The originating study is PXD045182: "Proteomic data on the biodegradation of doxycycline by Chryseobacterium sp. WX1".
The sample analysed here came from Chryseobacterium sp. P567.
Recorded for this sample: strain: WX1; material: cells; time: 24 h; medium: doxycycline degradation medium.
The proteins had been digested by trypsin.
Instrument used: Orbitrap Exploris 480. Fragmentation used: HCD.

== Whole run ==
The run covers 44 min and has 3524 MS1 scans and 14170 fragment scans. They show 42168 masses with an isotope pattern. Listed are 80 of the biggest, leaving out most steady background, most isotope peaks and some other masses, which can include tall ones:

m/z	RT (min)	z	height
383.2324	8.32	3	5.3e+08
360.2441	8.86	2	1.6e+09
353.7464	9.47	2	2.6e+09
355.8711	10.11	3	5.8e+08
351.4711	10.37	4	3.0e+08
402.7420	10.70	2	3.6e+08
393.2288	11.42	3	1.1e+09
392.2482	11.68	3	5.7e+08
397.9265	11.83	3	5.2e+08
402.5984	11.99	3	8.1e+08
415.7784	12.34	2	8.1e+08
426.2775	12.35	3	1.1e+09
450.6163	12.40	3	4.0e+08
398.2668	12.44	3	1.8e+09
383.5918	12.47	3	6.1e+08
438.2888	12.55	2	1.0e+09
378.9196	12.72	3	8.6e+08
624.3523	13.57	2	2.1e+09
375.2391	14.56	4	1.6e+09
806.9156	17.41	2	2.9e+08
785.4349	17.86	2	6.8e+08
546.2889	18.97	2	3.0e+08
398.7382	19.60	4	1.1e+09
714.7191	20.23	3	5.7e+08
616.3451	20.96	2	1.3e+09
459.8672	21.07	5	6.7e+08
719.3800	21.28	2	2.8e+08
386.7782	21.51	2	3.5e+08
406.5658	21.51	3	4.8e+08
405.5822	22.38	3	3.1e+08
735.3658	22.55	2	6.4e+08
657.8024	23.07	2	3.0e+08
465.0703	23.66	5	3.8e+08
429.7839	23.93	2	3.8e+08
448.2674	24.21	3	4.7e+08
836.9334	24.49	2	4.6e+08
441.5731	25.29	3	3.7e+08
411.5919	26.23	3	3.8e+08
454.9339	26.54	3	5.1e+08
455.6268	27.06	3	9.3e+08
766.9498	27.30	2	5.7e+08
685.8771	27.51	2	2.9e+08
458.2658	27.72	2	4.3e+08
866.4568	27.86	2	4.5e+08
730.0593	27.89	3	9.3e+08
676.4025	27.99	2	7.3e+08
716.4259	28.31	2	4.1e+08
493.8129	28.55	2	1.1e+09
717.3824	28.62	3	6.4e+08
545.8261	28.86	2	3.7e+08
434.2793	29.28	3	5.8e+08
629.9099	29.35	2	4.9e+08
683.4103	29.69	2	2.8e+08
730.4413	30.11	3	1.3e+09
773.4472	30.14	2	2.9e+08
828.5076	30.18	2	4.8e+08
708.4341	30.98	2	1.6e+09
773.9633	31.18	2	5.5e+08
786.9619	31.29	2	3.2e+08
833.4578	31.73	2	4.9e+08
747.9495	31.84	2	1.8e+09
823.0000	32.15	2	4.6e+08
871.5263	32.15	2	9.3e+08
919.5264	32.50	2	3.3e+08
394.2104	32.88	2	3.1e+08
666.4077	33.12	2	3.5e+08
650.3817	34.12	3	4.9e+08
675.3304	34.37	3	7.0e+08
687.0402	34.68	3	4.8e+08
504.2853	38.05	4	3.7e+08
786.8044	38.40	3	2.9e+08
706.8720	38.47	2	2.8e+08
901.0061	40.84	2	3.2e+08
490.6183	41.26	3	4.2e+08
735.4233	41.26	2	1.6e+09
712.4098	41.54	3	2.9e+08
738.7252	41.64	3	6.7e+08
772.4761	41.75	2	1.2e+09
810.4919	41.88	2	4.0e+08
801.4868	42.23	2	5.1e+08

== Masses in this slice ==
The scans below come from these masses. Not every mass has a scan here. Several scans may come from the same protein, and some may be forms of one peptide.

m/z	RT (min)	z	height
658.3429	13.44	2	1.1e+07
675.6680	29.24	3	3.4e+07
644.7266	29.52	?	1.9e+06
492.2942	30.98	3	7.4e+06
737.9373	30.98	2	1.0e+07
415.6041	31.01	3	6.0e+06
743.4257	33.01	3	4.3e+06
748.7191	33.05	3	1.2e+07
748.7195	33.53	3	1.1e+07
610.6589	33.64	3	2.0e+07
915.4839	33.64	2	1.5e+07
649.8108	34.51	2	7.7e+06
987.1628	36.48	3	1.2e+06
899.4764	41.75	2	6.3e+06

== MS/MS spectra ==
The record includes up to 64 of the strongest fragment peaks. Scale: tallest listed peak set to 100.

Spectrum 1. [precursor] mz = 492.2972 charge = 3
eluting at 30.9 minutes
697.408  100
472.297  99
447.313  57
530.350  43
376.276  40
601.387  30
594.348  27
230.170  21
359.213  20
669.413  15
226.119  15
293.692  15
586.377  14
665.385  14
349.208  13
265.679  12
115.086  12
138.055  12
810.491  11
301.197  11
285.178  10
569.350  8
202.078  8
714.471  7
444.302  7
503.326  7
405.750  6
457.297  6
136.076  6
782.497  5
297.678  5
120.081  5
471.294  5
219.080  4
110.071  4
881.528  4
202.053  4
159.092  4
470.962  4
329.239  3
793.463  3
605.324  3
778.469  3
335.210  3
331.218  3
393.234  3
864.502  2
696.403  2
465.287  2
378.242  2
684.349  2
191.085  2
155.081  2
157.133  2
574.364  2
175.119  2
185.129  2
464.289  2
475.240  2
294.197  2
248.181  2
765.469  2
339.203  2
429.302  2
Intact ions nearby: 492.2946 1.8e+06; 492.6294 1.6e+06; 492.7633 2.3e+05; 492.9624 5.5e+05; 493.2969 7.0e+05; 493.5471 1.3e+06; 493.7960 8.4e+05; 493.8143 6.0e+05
Peak annotations: y1 at 376.276 | y2 at 447.313 | y3 at 594.348 | y3^2 at 297.678 | y4 at 665.385 | y5 at 778.469 | b1 at 359.213 | b2 at 472.297 | b3 at 569.350 | b4 at 697.408 | b5 at 810.491 | b6 at 881.528 | y2-18 at 429.302 | y3-64 at 530.350 | y3-64^2 at 265.679 | y4-64 at 601.387 | y5-64 at 714.471 | b5-17 at 793.463 | b6-17 at 864.502 | a1 at 331.218 | a2 at 444.302 | a4 at 669.413 | a5 at 782.497 | p-64^3 at 470.962 | int(LA-28) at 157.133 | int(LA) at 185.129 | int(AM[+15.9949]-28) at 191.085 | int(AM[+15.9949]) at 219.080 | int(PQ) at 226.119 | int(LPQ) at 339.203 | intact tag at 230.170 | p-64^3 isotope at 471.294
Top hit: [+229.1629]-ELPQLAM[+15.9949]AK[+229.1629] (confident)
From: Transketolase (EU348_10100, A0A411DMD5, Chryseobacterium indologenes)

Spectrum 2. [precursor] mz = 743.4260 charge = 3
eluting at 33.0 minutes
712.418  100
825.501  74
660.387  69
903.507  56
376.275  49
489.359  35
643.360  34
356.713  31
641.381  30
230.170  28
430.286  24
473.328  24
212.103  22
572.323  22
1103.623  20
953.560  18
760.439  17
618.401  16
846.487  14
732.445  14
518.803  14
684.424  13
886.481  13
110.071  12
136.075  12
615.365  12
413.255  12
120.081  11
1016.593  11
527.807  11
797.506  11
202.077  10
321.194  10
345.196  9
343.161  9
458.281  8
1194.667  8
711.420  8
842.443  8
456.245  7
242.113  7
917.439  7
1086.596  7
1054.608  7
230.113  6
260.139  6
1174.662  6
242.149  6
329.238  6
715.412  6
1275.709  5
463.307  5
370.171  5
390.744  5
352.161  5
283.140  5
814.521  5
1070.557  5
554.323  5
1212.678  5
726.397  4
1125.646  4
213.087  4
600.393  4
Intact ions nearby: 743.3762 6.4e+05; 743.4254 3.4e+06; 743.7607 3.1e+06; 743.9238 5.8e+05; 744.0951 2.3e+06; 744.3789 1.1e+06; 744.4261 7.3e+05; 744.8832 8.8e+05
Peak annotations: y1 at 376.275 | y2 at 489.359 | y3 at 618.401 | y4 at 732.445 | y5 at 846.487 | y6 at 903.507 | y7 at 1016.593 | y8 at 1103.623 | y9 at 1174.662 | y10 at 1275.709 | b1 at 329.238 | b2 at 430.286 | b4 at 641.381 | b5 at 712.418 | b6 at 825.501 | b7 at 953.560 | b8 at 1054.608 | b9 at 1125.646 | b10 at 1212.678 | y3-18 at 600.393 | y4-17 at 715.412 | y6-17 at 886.481 | y8-17 at 1086.596 | b10-18 at 1194.667 | a5 at 684.424 | a6 at 797.506 | int(PN) at 212.103 | int(QT) at 230.113 | int(IQ) at 242.149 | int(PNA) at 283.140 | intact tag at 230.170
Top hit: [+229.1629]-VTPNAIQTASLGNNELK[+229.1629] (confident)
From: Membrane protein insertase YidC (yidC, A0A411DKB3, Chryseobacterium indologenes)

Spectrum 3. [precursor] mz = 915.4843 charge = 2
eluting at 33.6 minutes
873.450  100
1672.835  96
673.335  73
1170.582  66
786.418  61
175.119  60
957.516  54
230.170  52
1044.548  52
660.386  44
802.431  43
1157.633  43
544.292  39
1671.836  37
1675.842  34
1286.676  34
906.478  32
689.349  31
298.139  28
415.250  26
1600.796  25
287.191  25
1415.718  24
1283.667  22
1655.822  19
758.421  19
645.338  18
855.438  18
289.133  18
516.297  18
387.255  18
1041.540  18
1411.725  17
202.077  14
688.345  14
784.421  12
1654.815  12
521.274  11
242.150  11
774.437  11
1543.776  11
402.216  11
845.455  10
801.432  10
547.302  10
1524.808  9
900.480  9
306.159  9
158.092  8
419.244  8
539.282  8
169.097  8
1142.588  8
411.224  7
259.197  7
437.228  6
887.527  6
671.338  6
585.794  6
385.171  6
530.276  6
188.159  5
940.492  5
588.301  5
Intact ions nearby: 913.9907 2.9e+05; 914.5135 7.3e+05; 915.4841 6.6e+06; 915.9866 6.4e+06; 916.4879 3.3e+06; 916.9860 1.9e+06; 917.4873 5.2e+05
Peak annotations: y1 at 175.119 | y2 at 306.159 | y3 at 419.244 | y4 at 547.302 | y5 at 660.386 | y8 at 957.516 | y9 at 1044.548 | y10 at 1157.633 | y11 at 1286.676 | y12 at 1415.718 | y13 at 1543.776 | b1 at 287.191 | b2 at 415.250 | b3 at 544.292 | b4 at 673.335 | b5 at 786.418 | b6 at 873.450 | b8 at 1041.540 | b9 at 1170.582 | b10 at 1283.667 | b11 at 1411.725 | b12 at 1524.808 | y1-17 at 158.092 | y2-17 at 289.133 | y3-17 at 402.216 | y4-17 at 530.276 | y8-17 at 940.492 | b6-18 at 855.438 | a1 at 259.197 | a2 at 387.255 | a3 at 516.297 | a4 at 645.338 | a5 at 758.421 | a6 at 845.455 | a9 at 1142.588 | p-18^2 at 906.478 | int(PA) at 169.097 | int(IQ) at 242.150 | int(PAE) at 298.139 | int(SPAE) at 385.171 | int(PAEI) at 411.224 | int(PAEIQ) at 539.282 | intact tag at 230.170
Top hit: [+229.1629]-GQEELSPAEIQLMR (confident)
From: DNA-binding response regulator (EG352_20430, A0AAD0YZ03, Chryseobacterium indologenes)

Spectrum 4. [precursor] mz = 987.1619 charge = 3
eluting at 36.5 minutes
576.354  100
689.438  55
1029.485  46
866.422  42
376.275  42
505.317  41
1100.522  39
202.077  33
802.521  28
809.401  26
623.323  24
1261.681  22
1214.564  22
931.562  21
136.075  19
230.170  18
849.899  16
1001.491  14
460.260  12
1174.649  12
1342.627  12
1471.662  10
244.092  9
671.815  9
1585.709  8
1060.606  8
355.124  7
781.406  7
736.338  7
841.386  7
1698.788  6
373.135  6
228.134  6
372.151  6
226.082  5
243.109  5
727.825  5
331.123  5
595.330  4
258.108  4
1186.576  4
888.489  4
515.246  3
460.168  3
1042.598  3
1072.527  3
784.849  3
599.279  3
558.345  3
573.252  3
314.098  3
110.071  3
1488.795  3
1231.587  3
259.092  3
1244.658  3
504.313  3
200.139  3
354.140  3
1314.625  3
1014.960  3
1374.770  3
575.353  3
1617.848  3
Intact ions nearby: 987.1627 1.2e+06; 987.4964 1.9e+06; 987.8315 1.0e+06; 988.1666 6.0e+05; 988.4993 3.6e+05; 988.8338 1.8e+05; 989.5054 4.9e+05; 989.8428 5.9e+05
Peak annotations: y1 at 376.275 | y2 at 505.317 | y3 at 576.354 | y4 at 689.438 | y5 at 802.521 | y6 at 931.562 | y7 at 1060.606 | y8 at 1174.649 | y9 at 1261.681 | y10 at 1374.770 | y11 at 1488.795 | y12 at 1617.848 | b2 at 460.260 | b3 at 623.323 | b4 at 809.401 | b5 at 866.422 | b6 at 1029.485 | b7 at 1100.522 | b8 at 1214.564 | b9 at 1342.627 | b10 at 1471.662 | b11 at 1585.709 | b12 at 1698.788 | y3-18 at 558.345 | y7-18 at 1042.598 | y9-17 at 1244.658 | a3 at 595.330 | a4 at 781.406 | a6 at 1001.491 | a7 at 1072.527 | a8 at 1186.576 | a9 at 1314.625 | int(NL-28) at 200.139 | int(EN-18) at 226.082 | int(NL) at 228.134 | int(NQ) at 243.109 | int(EN) at 244.092 | int(QE) at 258.108 | int(EE) at 259.092 | int(SNE) at 331.123 | int(NQE-18) at 354.140 | int(NEE-18) at 355.124 | int(NQE) at 372.151 | int(NEE) at 373.135 | int(SNEE) at 460.168 | Imm-Y at 136.075 | intact tag at 230.170
Top hit: [+229.1629]-TEYWGYANQENLSNEELIAEK[+229.1629] (confident)
From: Methionine synthase (metH, A0AAD0YYX7, Chryseobacterium indologenes)

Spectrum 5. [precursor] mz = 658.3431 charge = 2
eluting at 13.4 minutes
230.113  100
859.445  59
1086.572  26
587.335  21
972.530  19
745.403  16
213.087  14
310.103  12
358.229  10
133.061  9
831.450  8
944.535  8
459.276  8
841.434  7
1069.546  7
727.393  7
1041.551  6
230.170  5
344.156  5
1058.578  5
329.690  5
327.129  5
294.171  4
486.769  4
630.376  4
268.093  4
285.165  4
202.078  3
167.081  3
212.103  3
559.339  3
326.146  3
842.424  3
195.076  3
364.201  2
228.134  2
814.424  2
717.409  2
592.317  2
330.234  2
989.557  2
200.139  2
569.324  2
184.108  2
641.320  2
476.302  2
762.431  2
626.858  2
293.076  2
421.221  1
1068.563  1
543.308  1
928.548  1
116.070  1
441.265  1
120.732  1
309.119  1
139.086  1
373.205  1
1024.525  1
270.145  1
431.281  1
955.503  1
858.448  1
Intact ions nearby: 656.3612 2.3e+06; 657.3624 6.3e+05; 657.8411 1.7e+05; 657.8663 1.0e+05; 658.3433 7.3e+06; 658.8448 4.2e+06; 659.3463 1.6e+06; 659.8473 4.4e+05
Peak annotations: y1 at 133.061 | y2 at 230.113 | y3 at 344.156 | b1 at 358.229 | b2 at 459.276 | b3 at 587.335 | b5 at 745.403 | b6 at 859.445 | b7 at 972.530 | b8 at 1086.572 | y2-18 at 212.103 | y2-17 at 213.087 | y3-18 at 326.146 | y3-17 at 327.129 | b2-18 at 441.265 | b3-18 at 569.324 | b5-18 at 727.393 | b6-18 at 841.434 | b6-17 at 842.424 | b7-17 at 955.503 | b8-18 at 1068.563 | b8-17 at 1069.546 | a1 at 330.234 | a2 at 431.281 | a3 at 559.339 | a5 at 717.409 | a6 at 831.450 | a7 at 944.535 | a8 at 1058.578 | int(NI-28) at 200.139 | int(NI) at 228.134 | intact tag at 230.170
Top hit: [+229.1629]-QTQASNINPN (confident)
From: Membrane protein insertase YidC (yidC, A0A411DKB3, Chryseobacterium indologenes)

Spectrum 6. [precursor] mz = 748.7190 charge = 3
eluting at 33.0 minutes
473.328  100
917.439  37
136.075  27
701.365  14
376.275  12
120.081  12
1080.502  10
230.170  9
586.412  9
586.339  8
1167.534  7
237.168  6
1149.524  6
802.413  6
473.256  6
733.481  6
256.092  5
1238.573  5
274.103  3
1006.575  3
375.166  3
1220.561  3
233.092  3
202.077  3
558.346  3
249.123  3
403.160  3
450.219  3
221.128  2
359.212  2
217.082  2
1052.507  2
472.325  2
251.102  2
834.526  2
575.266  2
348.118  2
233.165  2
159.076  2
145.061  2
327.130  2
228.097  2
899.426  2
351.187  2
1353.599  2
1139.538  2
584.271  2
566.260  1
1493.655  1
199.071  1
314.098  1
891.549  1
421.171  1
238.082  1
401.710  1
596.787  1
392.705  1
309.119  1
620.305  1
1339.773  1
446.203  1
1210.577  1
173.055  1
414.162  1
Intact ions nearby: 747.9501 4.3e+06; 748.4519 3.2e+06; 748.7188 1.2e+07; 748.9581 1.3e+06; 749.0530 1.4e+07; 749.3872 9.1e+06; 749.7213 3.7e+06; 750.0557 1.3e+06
Peak annotations: y1 at 376.275 | y2 at 473.328 | y2^2 at 237.168 | y3 at 586.412 | y4 at 733.481 | y5 at 834.526 | y6 at 891.549 | y7 at 1006.575 | b1 at 359.212 | b2 at 473.256 | b3 at 586.339 | b4 at 701.365 | b5 at 802.413 | b6 at 917.439 | b7 at 1080.502 | b8 at 1167.534 | b9 at 1238.573 | b10 at 1353.599 | b6-18 at 899.426 | b8-18 at 1149.524 | b9-18 at 1220.561 | b12-18 at 1493.655 | a3 at 558.346 | a7 at 1052.507 | a8 at 1139.538 | a9 at 1210.577 | int(N[+0.9840]G-28) at 145.061 | int(SA) at 159.076 | int(N[+0.9840]G) at 173.055 | int(DT-18) at 199.071 | int(DT) at 217.082 | int(TF-28) at 221.128 | int(YS-18) at 233.092 | int(TF) at 249.123 | int(YS) at 251.102 | int(SAN[+0.9840]-18) at 256.092 | int(SAN[+0.9840]) at 274.103 | int(N[+0.9840]GTF) at 421.171 | Imm-F at 120.081 | Imm-Y at 136.075 | intact tag at 230.170
Top hit: [+229.1629]-Q[+0.9840]NIDTDYSAN[+0.9840]GTFIPK[+229.1629] (fairly confident) or [+229.1629]-QN[+0.9840]IDTDYSAN[+0.9840]GTFIPK[+229.1629] (doubtful)
Localization is not certain.
From: a variant or close relative of RND transporter (AOB46_13460, A0A0N0ZU28, Chryseobacterium indologenes)

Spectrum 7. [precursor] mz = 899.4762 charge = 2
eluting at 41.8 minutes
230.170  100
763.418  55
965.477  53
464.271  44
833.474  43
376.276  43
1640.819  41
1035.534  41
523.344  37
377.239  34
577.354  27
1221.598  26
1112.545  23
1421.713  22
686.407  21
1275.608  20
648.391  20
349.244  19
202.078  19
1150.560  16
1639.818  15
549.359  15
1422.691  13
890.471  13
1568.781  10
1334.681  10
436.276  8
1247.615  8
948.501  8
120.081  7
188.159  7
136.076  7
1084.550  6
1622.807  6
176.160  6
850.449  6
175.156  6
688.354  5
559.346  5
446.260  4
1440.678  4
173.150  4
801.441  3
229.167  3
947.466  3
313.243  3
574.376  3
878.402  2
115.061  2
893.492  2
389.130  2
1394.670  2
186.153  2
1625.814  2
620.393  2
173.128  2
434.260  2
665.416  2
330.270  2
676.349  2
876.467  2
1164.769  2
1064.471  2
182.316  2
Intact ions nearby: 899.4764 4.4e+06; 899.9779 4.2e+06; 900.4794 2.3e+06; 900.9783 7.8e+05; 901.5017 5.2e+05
Peak annotations: y1 at 376.276 | y2 at 523.344 | y3 at 686.407 | y4 at 833.474 | y5 at 948.501 | y6 at 1035.534 | y7 at 1150.560 | y8 at 1221.598 | y9 at 1334.681 | y10 at 1421.713 | b1 at 377.239 | b2 at 464.271 | b3 at 577.354 | b4 at 648.391 | b5 at 763.418 | b6 at 850.449 | b7 at 965.477 | b8 at 1112.545 | b9 at 1275.608 | b2-18 at 446.260 | b3-18 at 559.346 | b7-18 at 947.466 | a1 at 349.244 | a2 at 436.276 | a3 at 549.359 | a4 at 620.393 | a8 at 1084.550 | a9 at 1247.615 | p-18^2 at 890.471 | int(ADSD) at 389.130 | Imm-F at 120.081 | Imm-Y at 136.076 | intact tag at 230.170
Top hit: [+229.1629]-FSIADSDFYFK[+229.1629] (confident)
From: DNA-binding response regulator (EG352_20430, A0AAD0YZ03, Chryseobacterium indologenes)

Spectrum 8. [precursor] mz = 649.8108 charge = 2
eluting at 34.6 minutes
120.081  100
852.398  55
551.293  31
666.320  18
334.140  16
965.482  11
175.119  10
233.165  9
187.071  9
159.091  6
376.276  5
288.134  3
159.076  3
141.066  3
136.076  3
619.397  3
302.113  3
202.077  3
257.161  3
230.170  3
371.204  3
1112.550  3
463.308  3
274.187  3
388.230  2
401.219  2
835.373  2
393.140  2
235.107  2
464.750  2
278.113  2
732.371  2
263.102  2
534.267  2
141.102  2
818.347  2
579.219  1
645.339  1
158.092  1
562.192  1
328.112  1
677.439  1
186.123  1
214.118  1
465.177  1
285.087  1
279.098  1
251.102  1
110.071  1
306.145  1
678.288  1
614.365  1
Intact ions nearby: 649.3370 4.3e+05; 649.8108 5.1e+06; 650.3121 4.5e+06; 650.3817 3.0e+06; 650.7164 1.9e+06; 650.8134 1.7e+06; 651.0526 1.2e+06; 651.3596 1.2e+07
Peak annotations: y1 at 175.119 | y2 at 274.187 | y3 at 388.230 | y4 at 551.293 | y5 at 666.320 | y6 at 852.398 | y7 at 965.482 | y8 at 1112.550 | b2 at 187.071 | b3 at 334.140 | y1-17 at 158.092 | y2-17 at 257.161 | y3-17 at 371.204 | y4-17 at 534.267 | y6-17 at 835.373 | a2 at 159.076 | a3 at 306.145 | int(NV-28) at 186.123 | int(NV) at 214.118 | int(DF-28) at 235.107 | int(DY-28) at 251.102 | int(DF) at 263.102 | int(YN) at 278.113 | int(DY) at 279.098 | int(WD) at 302.113 | int(DYN) at 393.140 | int(WDY) at 465.177 | int(WDYN) at 579.219 | Imm-F at 120.081 | Imm-Y at 136.076 | Imm-W at 159.091
Top hit: ADFIWDYNVR (confident)
From: Membrane protein insertase YidC (yidC, A0A411DKB3, Chryseobacterium indologenes)

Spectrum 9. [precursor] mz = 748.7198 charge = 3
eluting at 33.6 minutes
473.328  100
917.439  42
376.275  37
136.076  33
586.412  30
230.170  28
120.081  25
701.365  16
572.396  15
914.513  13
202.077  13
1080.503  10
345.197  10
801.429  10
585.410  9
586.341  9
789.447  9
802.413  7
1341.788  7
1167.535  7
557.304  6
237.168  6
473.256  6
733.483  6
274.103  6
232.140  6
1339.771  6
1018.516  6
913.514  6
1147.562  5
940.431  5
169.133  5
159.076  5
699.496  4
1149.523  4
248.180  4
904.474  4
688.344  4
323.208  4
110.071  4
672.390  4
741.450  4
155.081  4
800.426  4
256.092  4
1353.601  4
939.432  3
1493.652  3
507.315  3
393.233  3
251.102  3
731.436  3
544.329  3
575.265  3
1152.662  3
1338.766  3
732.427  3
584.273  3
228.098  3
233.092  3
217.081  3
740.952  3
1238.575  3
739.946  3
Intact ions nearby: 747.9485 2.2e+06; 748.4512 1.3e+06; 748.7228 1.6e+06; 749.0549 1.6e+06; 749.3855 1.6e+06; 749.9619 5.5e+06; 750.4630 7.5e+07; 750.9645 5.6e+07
Same precursor as scan 6. A modification may sit on another residue here, which would move the fragments between the two sites. The peaks in common include that scan's b8, b9, b10, y1, y2, y2^2, y3 and y4.
Peak annotations: y1 at 376.275 | y2 at 473.328 | y2^2 at 237.168 | y3 at 586.412 | y4 at 733.483 | b2 at 473.256 | b3 at 586.341 | b4 at 701.365 | b5 at 802.413 | b6 at 917.439 | b7 at 1080.503 | b8 at 1167.535 | b9 at 1238.575 | b10 at 1353.601 | b8-18 at 1149.523 | b12-18 at 1493.652 | int(SA) at 159.076 | int(DT) at 217.081 | int(YS-18) at 233.092 | int(YS) at 251.102 | int(SAN[+0.9840]-18) at 256.092 | int(SAN[+0.9840]) at 274.103 | Imm-F at 120.081 | Imm-Y at 136.076 | intact tag at 230.170
Top hit: [+229.1629]-QN[+0.9840]IDTDYSAN[+0.9840]GTFIPK[+229.1629] (leaning) or [+229.1629]-Q[+0.9840]NIDTDYSAN[+0.9840]GTFIPK[+229.1629] (doubtful)
Localization is not certain.
From: a variant or close relative of RND transporter (AOB46_13460, A0A0N0ZU28, Chryseobacterium indologenes)

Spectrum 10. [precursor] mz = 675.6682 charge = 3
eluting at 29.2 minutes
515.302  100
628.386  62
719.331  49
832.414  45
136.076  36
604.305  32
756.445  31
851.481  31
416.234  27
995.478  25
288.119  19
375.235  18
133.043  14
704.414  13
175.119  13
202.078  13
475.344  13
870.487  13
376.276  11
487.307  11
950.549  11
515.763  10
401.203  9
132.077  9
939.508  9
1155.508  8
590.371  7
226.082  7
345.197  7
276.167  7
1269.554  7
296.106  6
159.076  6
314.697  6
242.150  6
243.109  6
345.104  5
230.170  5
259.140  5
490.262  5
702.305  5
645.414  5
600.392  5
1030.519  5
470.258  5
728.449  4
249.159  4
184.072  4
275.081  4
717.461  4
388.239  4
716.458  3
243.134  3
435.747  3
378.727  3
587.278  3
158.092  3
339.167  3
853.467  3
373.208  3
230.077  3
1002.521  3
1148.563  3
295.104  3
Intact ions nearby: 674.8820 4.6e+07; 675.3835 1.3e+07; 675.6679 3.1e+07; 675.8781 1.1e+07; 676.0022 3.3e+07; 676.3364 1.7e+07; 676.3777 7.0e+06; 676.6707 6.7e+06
Peak annotations: y1 at 175.119 | y2 at 276.167 | y3 at 375.235 | y4 at 490.262 | y5 at 604.305 | y6 at 719.331 | y7 at 832.414 | y8 at 995.478 | y9 at 1155.508 | y10 at 1269.554 | b1 at 345.197 | b2 at 416.234 | b3 at 515.302 | b4 at 628.386 | b5 at 756.445 | b6 at 870.487 | b7 at 1030.519 | y1-17 at 158.092 | y2-17 at 259.140 | y5-17 at 587.278 | y6-17 at 702.305 | b6-17 at 853.467 | a2 at 388.239 | a3 at 487.307 | a4 at 600.392 | a5 at 728.449 | a7 at 1002.521 | int(DN) at 230.077 | int(LQ) at 242.150 | int(QN) at 243.109 | int(NC[+57.0215]) at 275.081 | int(DND) at 345.104 | Imm-C(cam) at 133.043 | Imm-Y at 136.076 | intact tag at 230.170
Top hit: [+229.1629]-DAVLQNC[+57.0215]YIDNDVTR (confident)
From: Gliding motility-associated C-terminal domain-containing protein (EU348_17510, A0A411DR69, Chryseobacterium indologenes)

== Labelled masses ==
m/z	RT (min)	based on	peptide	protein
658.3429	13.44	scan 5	[+229.1629]-QTQASNINPN	yidC
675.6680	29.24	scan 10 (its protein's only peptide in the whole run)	[+229.1629]-DAVLQNC[+57.0215]YIDNDVTR	Gliding motility-associated C-terminal domain-containing protein (A0A411DR69) (rests on one peptide)
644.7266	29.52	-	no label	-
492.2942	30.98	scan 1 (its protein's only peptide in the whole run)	[+229.1629]-ELPQLAM[+15.9949]AK[+229.1629]	Transketolase (A0A411DMD5) (rests on one peptide)
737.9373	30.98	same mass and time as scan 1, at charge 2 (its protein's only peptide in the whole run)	[+229.1629]-ELPQLAM[+15.9949]AK[+229.1629]	Transketolase (A0A411DMD5) (rests on one peptide)
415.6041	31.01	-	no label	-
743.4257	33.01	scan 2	[+229.1629]-VTPNAIQTASLGNNELK[+229.1629]	yidC
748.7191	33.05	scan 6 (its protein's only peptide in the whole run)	[+229.1629]-Q[+0.9840]NIDTDYSAN[+0.9840]GTFIPK[+229.1629] (site uncertain)	a variant or close relative of RND transporter (A0A0N0ZU28) (rests on one peptide)
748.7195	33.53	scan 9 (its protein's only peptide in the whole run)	[+229.1629]-QN[+0.9840]IDTDYSAN[+0.9840]GTFIPK[+229.1629] (site uncertain)	a variant or close relative of RND transporter (A0A0N0ZU28) (rests on one peptide)
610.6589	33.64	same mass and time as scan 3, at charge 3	[+229.1629]-GQEELSPAEIQLMR	DNA-binding response regulator (A0AAD0YZ03)
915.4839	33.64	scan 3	[+229.1629]-GQEELSPAEIQLMR	DNA-binding response regulator (A0AAD0YZ03)
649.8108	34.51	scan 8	ADFIWDYNVR	yidC
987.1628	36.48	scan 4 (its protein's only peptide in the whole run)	[+229.1629]-TEYWGYANQENLSNEELIAEK[+229.1629]	metH (rests on one peptide)
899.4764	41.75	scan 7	[+229.1629]-FSIADSDFYFK[+229.1629]	DNA-binding response regulator (A0AAD0YZ03)

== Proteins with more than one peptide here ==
- Scans 2, 5 and 8: 3 peptides of Membrane protein insertase YidC (yidC, A0A411DKB3, Chryseobacterium indologenes). These scans cover residues 55-81 and 192-201 of its 599 residues.
- Scans 3 and 7: 2 peptides of DNA-binding response regulator (EG352_20430, A0AAD0YZ03, Chryseobacterium indologenes). These scans cover residues 11-21 and 155-168 of its 223 residues.